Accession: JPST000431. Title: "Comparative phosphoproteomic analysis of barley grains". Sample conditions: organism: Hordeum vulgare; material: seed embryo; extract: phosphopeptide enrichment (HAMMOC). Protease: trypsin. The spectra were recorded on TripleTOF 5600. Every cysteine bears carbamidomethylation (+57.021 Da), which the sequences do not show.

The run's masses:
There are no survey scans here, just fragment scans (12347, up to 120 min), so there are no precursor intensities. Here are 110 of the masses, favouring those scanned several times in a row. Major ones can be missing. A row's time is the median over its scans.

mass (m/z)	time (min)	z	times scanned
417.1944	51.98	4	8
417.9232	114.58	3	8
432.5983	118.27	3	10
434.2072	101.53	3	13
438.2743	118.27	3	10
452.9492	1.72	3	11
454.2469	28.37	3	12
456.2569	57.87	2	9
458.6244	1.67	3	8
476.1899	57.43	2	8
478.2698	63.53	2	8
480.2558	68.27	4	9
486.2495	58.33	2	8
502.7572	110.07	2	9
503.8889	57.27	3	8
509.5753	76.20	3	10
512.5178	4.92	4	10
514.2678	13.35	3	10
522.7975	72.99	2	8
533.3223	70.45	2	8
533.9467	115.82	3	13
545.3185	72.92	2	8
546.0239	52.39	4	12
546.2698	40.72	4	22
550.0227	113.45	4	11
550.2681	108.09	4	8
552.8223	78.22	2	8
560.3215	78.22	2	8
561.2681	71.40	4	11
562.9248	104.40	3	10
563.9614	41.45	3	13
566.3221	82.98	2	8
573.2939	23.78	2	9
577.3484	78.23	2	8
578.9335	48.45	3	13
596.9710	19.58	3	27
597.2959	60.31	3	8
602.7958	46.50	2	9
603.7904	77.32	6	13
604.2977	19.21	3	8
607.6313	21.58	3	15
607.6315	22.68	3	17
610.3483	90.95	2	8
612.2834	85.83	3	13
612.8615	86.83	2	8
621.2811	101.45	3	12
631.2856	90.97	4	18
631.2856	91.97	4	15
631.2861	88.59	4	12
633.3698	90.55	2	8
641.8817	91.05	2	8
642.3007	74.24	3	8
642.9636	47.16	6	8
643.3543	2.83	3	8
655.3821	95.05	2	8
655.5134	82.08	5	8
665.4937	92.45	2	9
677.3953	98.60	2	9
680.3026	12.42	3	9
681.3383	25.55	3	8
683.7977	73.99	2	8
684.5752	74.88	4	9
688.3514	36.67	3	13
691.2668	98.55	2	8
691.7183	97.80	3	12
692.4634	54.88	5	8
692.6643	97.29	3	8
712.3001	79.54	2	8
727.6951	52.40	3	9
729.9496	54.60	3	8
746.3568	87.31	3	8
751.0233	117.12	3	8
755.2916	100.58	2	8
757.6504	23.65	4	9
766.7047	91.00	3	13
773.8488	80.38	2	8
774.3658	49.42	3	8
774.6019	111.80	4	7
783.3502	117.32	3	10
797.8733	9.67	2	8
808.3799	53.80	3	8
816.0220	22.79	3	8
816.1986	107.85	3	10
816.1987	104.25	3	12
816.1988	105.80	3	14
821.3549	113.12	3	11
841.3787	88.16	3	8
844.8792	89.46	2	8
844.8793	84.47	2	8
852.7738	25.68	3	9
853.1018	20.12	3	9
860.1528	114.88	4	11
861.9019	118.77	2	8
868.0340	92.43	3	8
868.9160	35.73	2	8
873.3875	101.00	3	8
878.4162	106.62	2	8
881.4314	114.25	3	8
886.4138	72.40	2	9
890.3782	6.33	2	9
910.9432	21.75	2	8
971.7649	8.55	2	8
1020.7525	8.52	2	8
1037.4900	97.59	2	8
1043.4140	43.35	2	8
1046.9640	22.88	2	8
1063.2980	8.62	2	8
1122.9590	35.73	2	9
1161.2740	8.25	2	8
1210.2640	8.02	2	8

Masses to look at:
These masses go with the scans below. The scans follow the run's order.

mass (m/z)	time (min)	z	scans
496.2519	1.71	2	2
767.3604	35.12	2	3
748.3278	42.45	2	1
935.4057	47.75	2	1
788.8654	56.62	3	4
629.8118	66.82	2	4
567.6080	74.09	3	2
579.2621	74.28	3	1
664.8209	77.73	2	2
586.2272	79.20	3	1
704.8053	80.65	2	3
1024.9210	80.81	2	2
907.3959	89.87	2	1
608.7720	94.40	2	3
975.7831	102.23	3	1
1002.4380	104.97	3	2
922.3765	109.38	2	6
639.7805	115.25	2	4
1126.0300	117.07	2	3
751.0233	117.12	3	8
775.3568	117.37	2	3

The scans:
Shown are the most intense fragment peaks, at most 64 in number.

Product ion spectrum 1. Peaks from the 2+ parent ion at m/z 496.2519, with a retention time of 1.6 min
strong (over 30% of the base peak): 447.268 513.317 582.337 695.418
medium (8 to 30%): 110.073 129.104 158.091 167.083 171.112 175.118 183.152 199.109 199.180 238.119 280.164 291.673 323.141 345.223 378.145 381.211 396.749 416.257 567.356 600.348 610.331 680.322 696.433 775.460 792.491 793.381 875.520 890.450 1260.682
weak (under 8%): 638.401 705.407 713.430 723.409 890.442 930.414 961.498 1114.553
Marked peaks:
m/z 175.118: y1 +R
m/z 345.223: y3 +GL
m/z 416.257: y4 +A
m/z 513.317: y5 +P
m/z 680.322: y6 +S[+79.9663]
m/z 793.381: y7 +L
m/z 890.450: y8 +P
m/z 199.109: b2 +TP
m/z 158.091: y1-NH3
m/z 582.337: y6-H3PO4
m/z 291.673: y6-H3PO4^2
m/z 695.418: y7-H3PO4
m/z 381.211: b4-H3PO4
m/z 171.112: a2
m/z 447.268: parent-H3PO4^2
Possible sequences:
  TPLS[+79.9663]PAGLR [99%]

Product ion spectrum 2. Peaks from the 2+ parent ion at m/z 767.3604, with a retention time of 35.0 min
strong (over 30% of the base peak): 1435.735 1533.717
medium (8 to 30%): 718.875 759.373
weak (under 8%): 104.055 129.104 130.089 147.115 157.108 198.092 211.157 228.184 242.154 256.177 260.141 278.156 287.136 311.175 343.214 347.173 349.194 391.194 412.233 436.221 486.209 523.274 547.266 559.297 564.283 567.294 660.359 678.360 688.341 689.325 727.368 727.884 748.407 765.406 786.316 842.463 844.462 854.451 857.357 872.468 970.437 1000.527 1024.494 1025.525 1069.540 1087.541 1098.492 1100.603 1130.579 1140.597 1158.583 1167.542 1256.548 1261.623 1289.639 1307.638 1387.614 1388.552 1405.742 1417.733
Marked peaks:
m/z 147.115: y1 +K
m/z 278.156: y2 +M
m/z 349.194: y3 +A
m/z 436.221: y4 +S
m/z 564.283: y5 +Q
m/z 748.407: y7 +AL
m/z 1024.494: y9 +FE
m/z 256.177: b2 +RV
m/z 343.214: b3 +S
m/z 786.316: b6 +S[+79.9663]FE
m/z 857.357: b7 +A
m/z 970.437: b8 +L
m/z 1098.492: b9 +Q
m/z 1256.548: b11 +SA
m/z 1387.614: b12 +M
m/z 129.104: y1-H2O
m/z 130.089: y1-NH3
m/z 260.141: y2-H2O
m/z 547.266: y10-H3PO4^2
m/z 412.233: b4-H3PO4
m/z 559.297: b5-H3PO4
m/z 688.341: b6-H3PO4
m/z 759.373: b7-H3PO4
m/z 872.468: b8-H3PO4
m/z 1000.527: b9-H3PO4
m/z 1087.541: b10-H3PO4
m/z 1167.542: b10-H2O
m/z 1158.583: b11-H3PO4
m/z 1289.639: b12-H3PO4
m/z 228.184: a2
m/z 1533.717: parent
m/z 287.136: internal QSA
m/z 104.055: imm. M
Possible sequences:
  RVSS[+79.9663]FEALQSAMK [85%]
  RVS[+79.9663]SFEALQSAMK [15%]

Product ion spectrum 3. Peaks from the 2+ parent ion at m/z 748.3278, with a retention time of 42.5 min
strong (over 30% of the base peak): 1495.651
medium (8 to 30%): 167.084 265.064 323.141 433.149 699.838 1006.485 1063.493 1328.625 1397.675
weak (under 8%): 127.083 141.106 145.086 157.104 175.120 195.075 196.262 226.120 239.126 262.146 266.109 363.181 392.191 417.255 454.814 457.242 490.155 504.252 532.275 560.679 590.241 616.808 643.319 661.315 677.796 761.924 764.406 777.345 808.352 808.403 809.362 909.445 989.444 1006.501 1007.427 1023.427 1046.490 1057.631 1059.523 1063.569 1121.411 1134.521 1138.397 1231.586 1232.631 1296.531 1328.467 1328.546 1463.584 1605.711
Marked peaks:
m/z 175.120: y1 +R
m/z 532.275: y4 +DLE
m/z 661.315: y5 +E
m/z 909.445: y7 +TF
m/z 1006.485: y8 +P
m/z 1063.493: y9 +G
m/z 1134.521: y10 +A
m/z 1231.586: y11 +P
m/z 433.149: b4
m/z 989.444: y8-NH3
m/z 1046.490: y9-NH3
m/z 167.084: b2-H3PO4
m/z 392.191: b5-H3PO4
m/z 1495.651: parent
m/z 226.120: internal PAG
Possible sequences:
  PS[+79.9663]PAGPTFEDLER [99%]

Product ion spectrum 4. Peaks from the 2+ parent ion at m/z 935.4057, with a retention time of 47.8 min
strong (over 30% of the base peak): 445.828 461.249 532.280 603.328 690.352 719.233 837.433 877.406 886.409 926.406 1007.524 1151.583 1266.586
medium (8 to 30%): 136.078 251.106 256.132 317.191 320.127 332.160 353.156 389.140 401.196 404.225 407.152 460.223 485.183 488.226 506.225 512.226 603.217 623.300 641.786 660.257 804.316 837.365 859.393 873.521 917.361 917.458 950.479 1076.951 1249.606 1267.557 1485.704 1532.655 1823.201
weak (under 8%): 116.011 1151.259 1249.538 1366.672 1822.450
Marked peaks:
m/z 317.191: y3 +AAR
m/z 404.225: y4 +S
m/z 461.249: y5 +G
m/z 532.280: y6 +A
m/z 603.328: y7 +A
m/z 690.352: y8 +S
m/z 837.433: y9 +F
m/z 1007.524: y11 +GL
m/z 1151.583: y13 +GS
m/z 1266.586: y14 +D
m/z 1532.655: y16 +S[+79.9663]V
m/z 251.106: b2 +YS
m/z 719.233: b6
m/z 1249.606: y14-NH3
m/z 320.127: b3-H2O
m/z 407.152: b4-H3PO4
m/z 506.225: b5-H3PO4
m/z 886.409: parent-H3PO4^2
m/z 926.406: parent-H2O^2
m/z 136.078: imm. Y
Possible sequences:
  YSSS[+79.9663]VDGSGLFSAAGSAAR [65%]
  YSS[+79.9663]SVDGSGLFSAAGSAAR [30%]

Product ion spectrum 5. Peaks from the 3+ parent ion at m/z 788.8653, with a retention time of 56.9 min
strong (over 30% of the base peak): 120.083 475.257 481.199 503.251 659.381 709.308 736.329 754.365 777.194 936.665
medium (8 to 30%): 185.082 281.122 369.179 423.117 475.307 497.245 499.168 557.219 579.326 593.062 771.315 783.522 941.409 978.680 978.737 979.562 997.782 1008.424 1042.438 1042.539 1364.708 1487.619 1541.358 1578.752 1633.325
Marked peaks: nothing assigned
Possible sequences: no confident match

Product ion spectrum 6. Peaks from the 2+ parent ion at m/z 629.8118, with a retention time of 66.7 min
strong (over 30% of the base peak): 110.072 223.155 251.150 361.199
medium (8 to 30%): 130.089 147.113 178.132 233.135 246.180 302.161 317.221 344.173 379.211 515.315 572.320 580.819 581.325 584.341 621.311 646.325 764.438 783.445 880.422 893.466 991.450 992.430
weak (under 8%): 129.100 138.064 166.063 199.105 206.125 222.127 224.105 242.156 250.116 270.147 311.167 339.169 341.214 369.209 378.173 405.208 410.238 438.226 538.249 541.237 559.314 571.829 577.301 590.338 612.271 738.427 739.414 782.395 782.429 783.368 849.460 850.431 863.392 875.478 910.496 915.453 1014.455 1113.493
Marked peaks:
m/z 147.113: y1 +K
m/z 246.180: y2 +V
m/z 317.221: y3 +A
m/z 515.315: y5 +PT
m/z 783.368: y7 +TS[+79.9663]
m/z 880.422: y8 +P
m/z 251.150: b2 +HL
m/z 379.211: b3 +Q
m/z 577.301: b5 +PT
m/z 584.341: y6-H3PO4
m/z 782.429: y8-H3PO4
m/z 863.392: y8-NH3
m/z 910.496: y9-H3PO4
m/z 991.450: y9-NH3
m/z 233.135: b2-H2O
m/z 361.199: b3-H2O
m/z 646.325: b6-H3PO4
m/z 915.453: b9-H3PO4
m/z 223.155: a2
m/z 580.819: parent-H3PO4^2
m/z 621.311: parent-NH3^2
m/z 270.147: internal PTA
m/z 110.072: imm. H
Possible sequences:
  HLQPTS[+79.9663]PTAVK [98%]

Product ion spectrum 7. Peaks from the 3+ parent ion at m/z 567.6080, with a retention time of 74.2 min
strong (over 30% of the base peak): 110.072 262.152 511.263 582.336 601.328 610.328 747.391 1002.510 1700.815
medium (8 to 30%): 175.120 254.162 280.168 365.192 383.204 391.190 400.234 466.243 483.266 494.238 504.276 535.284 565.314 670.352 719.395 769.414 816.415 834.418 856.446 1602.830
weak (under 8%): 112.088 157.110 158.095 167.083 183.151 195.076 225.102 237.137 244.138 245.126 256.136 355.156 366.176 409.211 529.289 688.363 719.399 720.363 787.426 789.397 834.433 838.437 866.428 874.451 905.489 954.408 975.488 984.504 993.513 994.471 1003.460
Marked peaks:
m/z 175.120: y1 +R
m/z 262.152: y2 +S
m/z 391.190: y3 +E
m/z 504.276: y4 +I
m/z 601.328: y5 +P
m/z 254.162: b2 +RP
m/z 383.204: b3 +E
m/z 511.263: b4 +Q
m/z 256.136: b4^2
m/z 610.328: b5 +V
m/z 747.391: b6 +H
m/z 834.418: b7 +S
m/z 157.110: y1-H2O
m/z 158.095: y1-NH3
m/z 244.138: y2-H2O
m/z 245.126: y2-NH3
m/z 670.352: y6-H3PO4
m/z 769.414: y7-H3PO4
m/z 856.446: y8-H3PO4
m/z 993.513: y9-H3PO4
m/z 237.137: b2-NH3
m/z 365.192: b3-H2O
m/z 366.176: b3-NH3
m/z 494.238: b4-NH3
m/z 816.415: b7-H2O
m/z 1002.510: b9-H3PO4
m/z 483.266: a4
m/z 582.336: a5
m/z 719.395: a6
m/z 1700.815: parent
m/z 110.072: imm. H
m/z 112.088: imm. R-NH3
Possible sequences:
  RPEQVHSVS[+79.9663]PIESR [95%]

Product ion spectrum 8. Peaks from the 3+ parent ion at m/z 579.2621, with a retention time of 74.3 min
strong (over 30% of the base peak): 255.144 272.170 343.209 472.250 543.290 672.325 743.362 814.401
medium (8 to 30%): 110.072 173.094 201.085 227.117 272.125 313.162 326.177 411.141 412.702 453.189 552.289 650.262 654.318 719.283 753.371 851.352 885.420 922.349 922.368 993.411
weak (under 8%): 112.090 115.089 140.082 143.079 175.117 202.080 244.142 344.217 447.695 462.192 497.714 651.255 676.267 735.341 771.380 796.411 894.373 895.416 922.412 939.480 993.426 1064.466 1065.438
Marked peaks:
m/z 175.117: y1 +R
m/z 272.170: y2 +P
m/z 343.209: y3 +A
m/z 472.250: y4 +E
m/z 543.290: y5 +A
m/z 672.325: y6 +E
m/z 743.362: y7 +A
m/z 814.401: y8 +A
m/z 244.142: b2 +SR
m/z 411.141: b3 +S[+79.9663]
m/z 650.262: b6 +PAA
m/z 851.352: b8 +SN
m/z 922.368: b9 +A
m/z 993.411: b10 +A
m/z 1064.466: b11 +A
m/z 255.144: y2-NH3
m/z 326.177: y3-NH3
m/z 654.318: y6-H2O
m/z 796.411: y8-H2O
m/z 227.117: b2-NH3
m/z 313.162: b3-H3PO4
m/z 552.289: b6-H3PO4
m/z 719.283: b7-H2O
m/z 753.371: b8-H3PO4
m/z 412.702: b9-H3PO4^2
m/z 894.373: a9
m/z 143.079: internal AA
m/z 201.085: internal AE
m/z 202.080: internal SN
m/z 272.125: internal AAE
Possible sequences:
  SRS[+79.9663]PAASNAAAEAEAPR [95%]

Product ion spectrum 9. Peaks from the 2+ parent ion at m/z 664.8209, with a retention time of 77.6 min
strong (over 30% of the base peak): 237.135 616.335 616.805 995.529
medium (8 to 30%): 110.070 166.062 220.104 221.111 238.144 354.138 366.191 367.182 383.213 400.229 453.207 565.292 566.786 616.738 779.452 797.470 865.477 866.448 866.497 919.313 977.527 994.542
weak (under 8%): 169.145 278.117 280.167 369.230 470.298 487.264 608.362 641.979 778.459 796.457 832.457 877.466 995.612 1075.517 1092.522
Marked peaks:
m/z 400.229: y3 +PQR
m/z 487.264: y4 +S
m/z 796.457: y7 +PVL
m/z 1092.522: y9 +ES[+79.9663]
m/z 237.135: b2 +VH
m/z 778.459: y7-H2O
m/z 779.452: y7-NH3
m/z 865.477: y8-H3PO4
m/z 994.542: y9-H3PO4
m/z 110.070: imm. H
Possible sequences:
  VHES[+79.9663]PVLSPQR [85%]
  VHESPVLS[+79.9663]PQR [10%]

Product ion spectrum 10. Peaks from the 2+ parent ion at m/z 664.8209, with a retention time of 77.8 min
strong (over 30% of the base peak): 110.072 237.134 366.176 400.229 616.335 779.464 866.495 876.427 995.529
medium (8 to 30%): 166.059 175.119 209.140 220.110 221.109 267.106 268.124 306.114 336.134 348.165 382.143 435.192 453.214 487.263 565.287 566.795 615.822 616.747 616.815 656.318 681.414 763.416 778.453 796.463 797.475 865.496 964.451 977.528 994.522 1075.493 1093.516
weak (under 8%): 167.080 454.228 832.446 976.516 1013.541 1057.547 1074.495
Marked peaks:
m/z 175.119: y1 +R
m/z 400.229: y3 +PQ
m/z 876.427: y7
m/z 237.134: b2 +VH
m/z 366.176: b3 +E
m/z 778.453: y7-H3PO4
m/z 994.522: y9-H3PO4
m/z 1074.495: y9-H2O
m/z 348.165: b3-H2O
m/z 209.140: a2
m/z 267.106: internal HE
m/z 110.072: imm. H
Possible sequences:
  VHESPVLS[+79.9663]PQR [65%]
  VHES[+79.9663]PVLSPQR [35%]

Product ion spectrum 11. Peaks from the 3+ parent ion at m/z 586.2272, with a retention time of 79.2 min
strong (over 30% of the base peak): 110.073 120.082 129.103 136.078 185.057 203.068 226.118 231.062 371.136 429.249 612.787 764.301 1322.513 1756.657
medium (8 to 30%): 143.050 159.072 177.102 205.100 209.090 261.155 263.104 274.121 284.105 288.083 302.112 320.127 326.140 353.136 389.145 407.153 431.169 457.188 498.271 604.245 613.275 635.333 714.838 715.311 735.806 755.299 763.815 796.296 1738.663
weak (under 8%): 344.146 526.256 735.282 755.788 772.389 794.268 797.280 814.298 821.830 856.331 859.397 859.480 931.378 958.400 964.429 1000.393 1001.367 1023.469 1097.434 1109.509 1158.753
Marked peaks:
m/z 261.155: y2 +NK
m/z 429.249: y4 +PA
m/z 604.245: y10^2
m/z 1322.513: y11 +D
m/z 735.282: y12^2 +F
m/z 763.815: y13^2 +G
m/z 231.062: b2 +DD
m/z 288.083: b3 +G
m/z 129.103: y1-H2O
m/z 498.271: y5-H3PO4
m/z 635.333: y6-H3PO4
m/z 772.389: y7-H3PO4
m/z 1109.509: y10-H3PO4
m/z 755.299: y13-NH3^2
m/z 797.280: b14-NH3^2
m/z 203.068: a2
m/z 1756.657: parent
m/z 263.104: internal FD
m/z 320.127: internal DGF
m/z 110.073: imm. H
m/z 120.082: imm. F
m/z 136.078: imm. Y
Possible sequences:
  DDGFDSYSHHS[+79.9663]PANK [95%]

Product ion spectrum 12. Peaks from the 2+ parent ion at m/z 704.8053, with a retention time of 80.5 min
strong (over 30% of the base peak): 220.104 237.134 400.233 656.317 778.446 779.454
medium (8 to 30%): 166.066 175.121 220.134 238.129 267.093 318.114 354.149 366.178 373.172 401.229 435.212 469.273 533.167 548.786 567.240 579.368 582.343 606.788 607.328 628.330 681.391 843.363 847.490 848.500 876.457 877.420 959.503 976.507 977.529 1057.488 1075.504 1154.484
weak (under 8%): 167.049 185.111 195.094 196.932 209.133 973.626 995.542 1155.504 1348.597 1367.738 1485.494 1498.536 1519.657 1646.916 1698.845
Against scan 9, this peptide measures about 79.97 Da heavier. Shared peaks include that scan's b2 and y3. Shifted by that mass: that scan's y4 to 567.240.
Marked peaks:
m/z 175.121: y1 +R
m/z 400.233: y3 +PQ
m/z 567.240: y4 +S[+79.9663]
m/z 237.134: b2 +VH
m/z 366.178: b3 +E
m/z 533.167: b4 +S[+79.9663]
m/z 582.343: y5-H3PO4
m/z 681.391: y6-H3PO4
m/z 778.446: y7-H3PO4
m/z 1154.484: y9-H2O
Possible sequences:
  VHES[+79.9663]PVLS[+79.9663]PQR [99%]

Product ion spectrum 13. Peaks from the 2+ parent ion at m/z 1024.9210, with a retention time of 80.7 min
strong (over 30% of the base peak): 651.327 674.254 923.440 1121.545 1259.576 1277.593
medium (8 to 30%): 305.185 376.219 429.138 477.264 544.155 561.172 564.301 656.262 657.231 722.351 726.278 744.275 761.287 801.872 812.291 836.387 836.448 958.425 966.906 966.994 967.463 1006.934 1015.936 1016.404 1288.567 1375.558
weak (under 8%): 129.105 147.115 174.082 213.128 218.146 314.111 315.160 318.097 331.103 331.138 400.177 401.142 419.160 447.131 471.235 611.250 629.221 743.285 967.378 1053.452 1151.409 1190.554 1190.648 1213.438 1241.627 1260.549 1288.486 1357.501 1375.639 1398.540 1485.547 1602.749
Marked peaks:
m/z 147.115: y1 +K
m/z 218.146: y2 +A
m/z 305.185: y3 +S
m/z 376.219: y4 +A
m/z 477.264: y5 +T
m/z 564.301: y6 +S
m/z 651.327: y7 +S
m/z 923.440: y10 +SNA
m/z 1121.545: y12 +PT
m/z 1288.567: y13 +S[+79.9663]
m/z 1375.558: y14 +S
m/z 318.097: b3 +DDS
m/z 447.131: b4 +E
m/z 561.172: b5 +N
m/z 674.254: b6 +L
m/z 761.287: b7 +S
m/z 1213.438: b11
m/z 1485.547: b14 +NAS
m/z 1190.554: y13-H3PO4
m/z 1277.593: y14-H3PO4
m/z 544.155: b5-NH3
m/z 656.262: b6-H2O
m/z 657.231: b6-NH3
m/z 743.285: b7-H2O
m/z 744.275: b7-NH3
m/z 1016.404: parent-NH3^2
Possible sequences:
  DDSENLSS[+79.9663]PTSNASSTASAK [98%]

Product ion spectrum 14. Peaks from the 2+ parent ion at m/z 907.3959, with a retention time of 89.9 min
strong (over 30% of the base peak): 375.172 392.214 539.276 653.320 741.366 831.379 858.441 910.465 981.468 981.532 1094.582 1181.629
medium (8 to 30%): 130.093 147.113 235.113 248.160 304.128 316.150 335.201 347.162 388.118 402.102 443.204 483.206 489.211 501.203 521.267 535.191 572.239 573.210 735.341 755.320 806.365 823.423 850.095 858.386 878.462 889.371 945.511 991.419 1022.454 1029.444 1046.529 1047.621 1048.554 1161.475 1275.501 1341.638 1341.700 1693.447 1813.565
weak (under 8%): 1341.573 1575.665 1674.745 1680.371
Marked peaks:
m/z 147.113: y1 +K
m/z 248.160: y2 +T
m/z 392.214: y4 +GS
m/z 539.276: y5 +F
m/z 653.320: y6 +N
m/z 823.423: y8 +GL
m/z 910.465: y9 +S
m/z 1094.582: y11 +LA
m/z 1181.629: y12 +S
m/z 1341.638: y13 +C
m/z 402.102: b3 +SFS[+79.9663]
m/z 1161.475: b11
m/z 1275.501: b12 +N
m/z 521.267: y5-H2O
m/z 741.366: y15-H3PO4^2
m/z 304.128: b3-H3PO4
m/z 375.172: b4-H3PO4
m/z 535.191: b5-H3PO4
m/z 806.365: b8-H3PO4
Possible sequences:
  SFS[+79.9663]ACSLASGLNFGSTK [75%]
  S[+79.9663]FSACSLASGLNFGSTK [25%]

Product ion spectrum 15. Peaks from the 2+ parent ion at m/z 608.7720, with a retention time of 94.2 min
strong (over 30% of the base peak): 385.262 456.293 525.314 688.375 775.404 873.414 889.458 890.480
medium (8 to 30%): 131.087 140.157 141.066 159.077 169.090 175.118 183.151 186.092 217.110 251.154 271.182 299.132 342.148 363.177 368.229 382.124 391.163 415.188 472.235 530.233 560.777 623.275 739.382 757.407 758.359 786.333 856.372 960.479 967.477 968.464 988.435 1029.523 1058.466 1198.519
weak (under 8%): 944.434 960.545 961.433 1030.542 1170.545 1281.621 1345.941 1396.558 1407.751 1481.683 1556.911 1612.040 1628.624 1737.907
Marked peaks:
m/z 175.118: y1 +R
m/z 385.262: y3 +PI
m/z 456.293: y4 +A
m/z 1058.466: y9
m/z 159.077: b2 +AS
m/z 271.182: y2-NH3
m/z 368.229: y3-NH3
m/z 525.314: y5-H3PO4
m/z 688.375: y6-H3PO4
m/z 775.404: y7-H3PO4
m/z 856.372: y7-NH3
m/z 889.458: y8-H3PO4
m/z 960.479: y9-H3PO4
m/z 141.066: b2-H2O
m/z 944.434: b10-H3PO4
Possible sequences:
  ASANSYS[+79.9663]APIR [98%]

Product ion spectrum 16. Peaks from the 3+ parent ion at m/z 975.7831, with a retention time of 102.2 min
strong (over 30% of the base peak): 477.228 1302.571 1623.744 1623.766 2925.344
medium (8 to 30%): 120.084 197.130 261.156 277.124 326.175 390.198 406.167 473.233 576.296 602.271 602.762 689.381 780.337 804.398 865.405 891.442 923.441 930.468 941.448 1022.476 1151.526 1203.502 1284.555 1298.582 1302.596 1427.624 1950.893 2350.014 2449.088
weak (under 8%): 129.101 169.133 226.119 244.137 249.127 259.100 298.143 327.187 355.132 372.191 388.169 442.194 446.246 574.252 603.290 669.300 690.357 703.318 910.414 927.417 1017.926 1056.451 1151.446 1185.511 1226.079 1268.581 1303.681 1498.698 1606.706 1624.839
Marked peaks:
m/z 261.156: y2 +NK
m/z 390.198: y3 +E
m/z 477.228: y4 +S
m/z 576.296: y5 +V
m/z 689.381: y6 +L
m/z 804.398: y7 +D
m/z 891.442: y8 +S
m/z 1022.476: y9 +M
m/z 1151.526: y10 +E
m/z 1298.582: y11 +F
m/z 1427.624: y12 +E
m/z 1623.766: y14 +PV
m/z 1203.502: b10
m/z 602.271: b10^2
m/z 1302.596: b11 +V
m/z 1498.698: b13 +PV
m/z 2350.014: b20
m/z 2449.088: b21 +V
m/z 1268.581: b22^2 +S
m/z 129.101: y1-H2O
m/z 372.191: y3-H2O
m/z 1606.706: y14-NH3
m/z 780.337: b7-H2O
m/z 927.417: b8-H2O
m/z 1056.451: b9-H2O
m/z 1185.511: b10-H2O
m/z 1284.555: b11-H2O
m/z 574.252: internal PAEFE
m/z 120.084: imm. F
Possible sequences:
  ENEKPAEFEEVPVEFEMSDLVSENK [99%]

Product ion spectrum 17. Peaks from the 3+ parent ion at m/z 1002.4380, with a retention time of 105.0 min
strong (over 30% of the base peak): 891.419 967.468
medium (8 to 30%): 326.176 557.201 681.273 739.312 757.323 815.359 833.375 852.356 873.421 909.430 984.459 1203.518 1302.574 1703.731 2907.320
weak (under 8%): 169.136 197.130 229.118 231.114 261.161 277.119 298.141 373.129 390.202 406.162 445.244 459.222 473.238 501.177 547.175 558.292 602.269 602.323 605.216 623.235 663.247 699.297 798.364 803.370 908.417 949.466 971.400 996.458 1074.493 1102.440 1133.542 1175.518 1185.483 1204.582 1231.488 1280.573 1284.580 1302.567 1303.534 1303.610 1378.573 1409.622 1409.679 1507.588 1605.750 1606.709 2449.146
Relative to scan 16, the neutral mass is about 79.96 Da heavier. Shared peaks include scan 16's b10, b10^2, b11, y2 and y3. Moved by the same mass: scan 16's y4 to 557.201, y8 to 971.400, y9 to 1102.440, y10 to 1231.488, y11 to 1378.573.
Marked peaks:
m/z 261.161: y2 +NK
m/z 390.202: y3 +E
m/z 557.201: y4 +S[+79.9663]
m/z 971.400: y8
m/z 1102.440: y9 +M
m/z 1231.488: y10 +E
m/z 1378.573: y11 +F
m/z 1507.588: y12 +E
m/z 1703.731: y14 +PV
m/z 852.356: y14^2
m/z 373.129: b3 +ENE
m/z 798.364: b7
m/z 1074.493: b9 +FE
m/z 1203.518: b10 +E
m/z 602.269: b10^2
m/z 1302.574: b11 +V
m/z 1175.518: b20^2
m/z 2449.146: b21 +V
m/z 459.222: y4-H3PO4
m/z 558.292: y5-H3PO4
m/z 873.421: y8-H3PO4
m/z 1280.573: y11-H3PO4
m/z 681.273: y11-NH3^2
m/z 1409.622: y12-H3PO4
m/z 1605.750: y14-H3PO4
m/z 803.370: y14-H3PO4^2
m/z 1185.483: b10-H2O
m/z 1284.580: b11-H2O
m/z 298.141: internal PAE
m/z 406.162: internal EFE
m/z 473.238: internal PVEF
Possible sequences:
  ENEKPAEFEEVPVEFEMSDLVS[+79.9663]ENK [99%]

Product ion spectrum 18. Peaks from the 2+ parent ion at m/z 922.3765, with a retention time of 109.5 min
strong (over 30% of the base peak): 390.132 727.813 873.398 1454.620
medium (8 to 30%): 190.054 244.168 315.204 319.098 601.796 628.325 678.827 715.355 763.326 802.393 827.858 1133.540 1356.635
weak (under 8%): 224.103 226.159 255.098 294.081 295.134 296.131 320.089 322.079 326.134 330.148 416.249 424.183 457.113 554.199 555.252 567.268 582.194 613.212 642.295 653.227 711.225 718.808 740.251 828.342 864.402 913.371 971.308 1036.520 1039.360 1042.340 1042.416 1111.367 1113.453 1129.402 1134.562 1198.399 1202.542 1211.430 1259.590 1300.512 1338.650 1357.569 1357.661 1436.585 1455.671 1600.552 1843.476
Marked peaks:
m/z 244.168: y2 +PK
m/z 315.204: y3 +A
m/z 416.249: y4 +T
m/z 628.325: y6 +PD
m/z 715.355: y7 +S
m/z 802.393: y8 +S
m/z 1133.540: y11 +PYA
m/z 567.268: y11^2
m/z 1357.569: y13 +GS[+79.9663]
m/z 1454.620: y14 +P
m/z 727.813: y14^2
m/z 763.326: y15^2 +A
m/z 827.858: y16^2 +E
m/z 190.054: b1 +[+42.0106]-M[+15.9949]
m/z 319.098: b2 +E
m/z 390.132: b3 +A
m/z 971.308: b8
m/z 1042.340: b9 +A
m/z 1129.402: b10 +S
m/z 601.796: y12-H3PO4^2
m/z 1259.590: y13-H3PO4
m/z 1356.635: y14-H3PO4
m/z 1436.585: y14-H2O
m/z 678.827: y14-H3PO4^2
m/z 718.808: y14-H2O^2
m/z 255.098: b2-CH4SO
m/z 326.134: b3-CH4SO
m/z 1111.367: b10-H2O
m/z 1198.399: b11-H2O
m/z 873.398: parent-H3PO4^2
m/z 913.371: parent-H2O^2
m/z 322.079: internal PGS[+79.9663]
m/z 582.194: internal PGS[+79.9663]PY
Possible sequences:
  [+42.0106]-M[+15.9949]EAPGS[+79.9663]PYASSPDTAPK [99%]

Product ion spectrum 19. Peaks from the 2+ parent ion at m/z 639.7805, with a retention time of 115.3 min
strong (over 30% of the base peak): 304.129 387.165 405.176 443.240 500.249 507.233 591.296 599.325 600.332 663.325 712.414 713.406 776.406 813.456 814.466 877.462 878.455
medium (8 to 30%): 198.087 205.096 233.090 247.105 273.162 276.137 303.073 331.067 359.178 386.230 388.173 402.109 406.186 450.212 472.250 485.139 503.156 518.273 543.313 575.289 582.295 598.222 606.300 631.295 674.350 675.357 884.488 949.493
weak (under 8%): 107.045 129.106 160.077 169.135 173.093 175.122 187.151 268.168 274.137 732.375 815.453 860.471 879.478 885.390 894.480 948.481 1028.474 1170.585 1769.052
Marked peaks:
m/z 175.122: y1 +R
m/z 450.212: y4 +GM[+15.9949]A
m/z 507.233: y5 +G
m/z 606.300: y6 +V
m/z 663.325: y7 +G
m/z 776.406: y8 +L
m/z 877.462: y9 +T
m/z 948.481: y10 +A
m/z 331.067: b2 +S[+79.9663]Y
m/z 402.109: b3 +A
m/z 503.156: b4 +T
m/z 599.325: y7-CH4SO
m/z 813.456: y9-CH4SO
m/z 884.488: y10-CH4SO
m/z 233.090: b2-H3PO4
m/z 304.129: b3-H3PO4
m/z 405.176: b4-H3PO4
m/z 485.139: b4-H2O
m/z 598.222: b5-H2O
m/z 575.289: b6-H3PO4
m/z 674.350: b7-H3PO4
m/z 303.073: a2
Possible sequences:
  S[+79.9663]YATLGVGGM[+15.9949]AR [99%]

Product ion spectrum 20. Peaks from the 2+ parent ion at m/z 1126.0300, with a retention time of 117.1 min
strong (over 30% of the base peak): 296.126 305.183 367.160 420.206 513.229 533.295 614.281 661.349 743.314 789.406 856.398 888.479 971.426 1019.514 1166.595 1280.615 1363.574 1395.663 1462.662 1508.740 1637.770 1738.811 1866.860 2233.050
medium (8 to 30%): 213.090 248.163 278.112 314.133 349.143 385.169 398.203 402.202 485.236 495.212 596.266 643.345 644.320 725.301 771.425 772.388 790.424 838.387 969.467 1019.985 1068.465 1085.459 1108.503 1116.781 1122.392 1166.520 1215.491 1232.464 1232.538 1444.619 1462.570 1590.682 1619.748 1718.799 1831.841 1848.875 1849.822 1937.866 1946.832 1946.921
Marked peaks:
m/z 248.163: y2 +TK
m/z 305.183: y3 +G
m/z 420.206: y4 +D
m/z 533.295: y5 +L
m/z 661.349: y6 +Q
m/z 789.406: y7 +Q
m/z 888.479: y8 +V
m/z 1019.514: y9 +M
m/z 1166.595: y10 +F
m/z 1280.615: y11 +N
m/z 1395.663: y12 +D
m/z 1508.740: y13 +I
m/z 1637.770: y14 +E
m/z 1738.811: y15 +T
m/z 1866.860: y16 +Q
m/z 969.467: y17^2 +A
m/z 1019.985: y18^2 +T
m/z 213.090: b2 +DP
m/z 314.133: b3 +T
m/z 385.169: b4 +A
m/z 513.229: b5 +Q
m/z 614.281: b6 +T
m/z 743.314: b7 +E
m/z 856.398: b8 +I
m/z 971.426: b9 +D
m/z 1085.459: b10 +N
m/z 1232.538: b11 +F
m/z 1363.574: b12 +M
m/z 1462.662: b13 +V
m/z 1590.682: b14 +Q
m/z 1718.799: b15 +Q
m/z 1831.841: b16 +L
m/z 402.202: y4-H2O
m/z 643.345: y6-H2O
m/z 644.320: y6-NH3
m/z 772.388: y7-NH3
m/z 1619.748: y14-H2O
m/z 1848.875: y16-H2O
m/z 296.126: b3-H2O
m/z 367.160: b4-H2O
m/z 495.212: b5-H2O
m/z 596.266: b6-H2O
m/z 725.301: b7-H2O
m/z 838.387: b8-H2O
m/z 1068.465: b10-NH3
m/z 1444.619: b13-H2O
m/z 485.236: a5
m/z 398.203: internal PTAQ
Possible sequences:
  DPTAQTEIDNFMVQQLDGTK [50%]
  DPTAQTELDNFMVQQLDGTK [50%]

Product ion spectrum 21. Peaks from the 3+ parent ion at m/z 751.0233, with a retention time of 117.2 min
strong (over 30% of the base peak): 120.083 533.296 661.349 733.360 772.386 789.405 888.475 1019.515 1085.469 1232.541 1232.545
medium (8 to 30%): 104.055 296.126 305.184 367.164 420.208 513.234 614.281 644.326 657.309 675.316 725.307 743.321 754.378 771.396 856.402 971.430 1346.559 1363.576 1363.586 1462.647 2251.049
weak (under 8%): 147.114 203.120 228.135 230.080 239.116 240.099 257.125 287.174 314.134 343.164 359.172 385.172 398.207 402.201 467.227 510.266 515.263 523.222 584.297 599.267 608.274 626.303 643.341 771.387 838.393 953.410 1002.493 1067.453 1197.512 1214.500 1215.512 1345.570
Marked peaks:
m/z 147.114: y1 +K
m/z 305.184: y3 +GT
m/z 420.208: y4 +D
m/z 533.296: y5 +L
m/z 661.349: y6 +Q
m/z 789.405: y7 +Q
m/z 888.475: y8 +V
m/z 1019.515: y9 +M
m/z 510.266: y9^2
m/z 314.134: b3 +DPT
m/z 385.172: b4 +A
m/z 513.234: b5 +Q
m/z 614.281: b6 +T
m/z 743.321: b7 +E
m/z 856.402: b8 +I
m/z 971.430: b9 +D
m/z 1085.469: b10 +N
m/z 1232.545: b11 +F
m/z 1363.586: b12 +M
m/z 1462.647: b13 +V
m/z 287.174: y3-H2O
m/z 402.201: y4-H2O
m/z 643.341: y6-H2O
m/z 644.326: y6-NH3
m/z 771.396: y7-H2O
m/z 772.386: y7-NH3
m/z 1002.493: y9-NH3
m/z 296.126: b3-H2O
m/z 367.164: b4-H2O
m/z 725.307: b7-H2O
m/z 838.393: b8-H2O
m/z 953.410: b9-H2O
m/z 1067.453: b10-H2O
m/z 1215.512: b11-NH3
m/z 1345.570: b12-H2O
m/z 1346.559: b12-NH3
m/z 2251.049: parent
m/z 228.135: internal VQ
m/z 257.125: internal QQ
m/z 359.172: internal MVQ
m/z 104.055: imm. M
m/z 120.083: imm. F
Possible sequences:
  DPTAQTEIDNFMVQQLDGTK [50%]
  DPTAQTELDNFMVQQLDGTK [50%]

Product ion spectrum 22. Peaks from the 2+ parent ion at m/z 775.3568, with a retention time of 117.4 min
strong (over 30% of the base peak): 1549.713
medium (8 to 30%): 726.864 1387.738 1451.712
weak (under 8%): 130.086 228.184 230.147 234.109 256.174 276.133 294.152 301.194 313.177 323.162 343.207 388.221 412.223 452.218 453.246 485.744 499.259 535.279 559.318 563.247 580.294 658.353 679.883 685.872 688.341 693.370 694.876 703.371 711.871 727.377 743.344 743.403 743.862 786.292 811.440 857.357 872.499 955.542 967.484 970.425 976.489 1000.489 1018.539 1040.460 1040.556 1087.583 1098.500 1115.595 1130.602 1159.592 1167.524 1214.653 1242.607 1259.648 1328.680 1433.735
Relative to scan 2, the neutral mass is about 15.99 Da heavier. Shared peaks include that scan's b2, b3, b7, b8 and b9. Shifted by that mass: that scan's y2 to 294.152, y4 to 452.218.
Marked peaks:
m/z 294.152: y2 +M[+15.9949]K
m/z 452.218: y4 +SA
m/z 693.370: y6 +LQ
m/z 256.174: b2 +RV
m/z 343.207: b3 +S
m/z 857.357: b7
m/z 970.425: b8 +L
m/z 1098.500: b9 +Q
m/z 130.086: y1-NH3
m/z 388.221: y4-CH4SO
m/z 563.247: y5-NH3
m/z 412.223: b4-H3PO4
m/z 688.341: b6-H3PO4
m/z 1167.524: b10-H2O
m/z 228.184: a2
m/z 1549.713: parent
Possible sequences:
  RVSS[+79.9663]FEALQSAM[+15.9949]K [85%]

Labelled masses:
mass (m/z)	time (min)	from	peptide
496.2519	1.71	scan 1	TPLS[+79.9663]PAGLR
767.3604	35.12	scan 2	RVSS[+79.9663]FEALQSAMK (site uncertain)
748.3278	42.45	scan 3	PS[+79.9663]PAGPTFEDLER
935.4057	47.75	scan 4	YSSS[+79.9663]VDGSGLFSAAGSAAR (site uncertain)
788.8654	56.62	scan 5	not assigned
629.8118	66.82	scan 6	HLQPTS[+79.9663]PTAVK
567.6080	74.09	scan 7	RPEQVHSVS[+79.9663]PIESR
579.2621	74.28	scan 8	SRS[+79.9663]PAASNAAAEAEAPR
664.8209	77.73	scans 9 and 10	VHES[+79.9663]PVLSPQR (site uncertain)
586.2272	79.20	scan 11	DDGFDSYSHHS[+79.9663]PANK
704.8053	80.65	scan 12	VHES[+79.9663]PVLS[+79.9663]PQR
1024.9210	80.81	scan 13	DDSENLSS[+79.9663]PTSNASSTASAK
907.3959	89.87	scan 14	SFS[+79.9663]ACSLASGLNFGSTK (site uncertain)
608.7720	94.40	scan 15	ASANSYS[+79.9663]APIR
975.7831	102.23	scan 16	ENEKPAEFEEVPVEFEMSDLVSENK
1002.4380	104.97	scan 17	ENEKPAEFEEVPVEFEMSDLVS[+79.9663]ENK
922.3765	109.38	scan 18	[+42.0106]-M[+15.9949]EAPGS[+79.9663]PYASSPDTAPK
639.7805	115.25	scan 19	S[+79.9663]YATLGVGGM[+15.9949]AR
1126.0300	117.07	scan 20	DPTAQTEIDNFMVQQLDGTK (I or L uncertain)
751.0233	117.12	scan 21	DPTAQTEIDNFMVQQLDGTK (I or L uncertain)
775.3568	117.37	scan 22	RVSS[+79.9663]FEALQSAM[+15.9949]K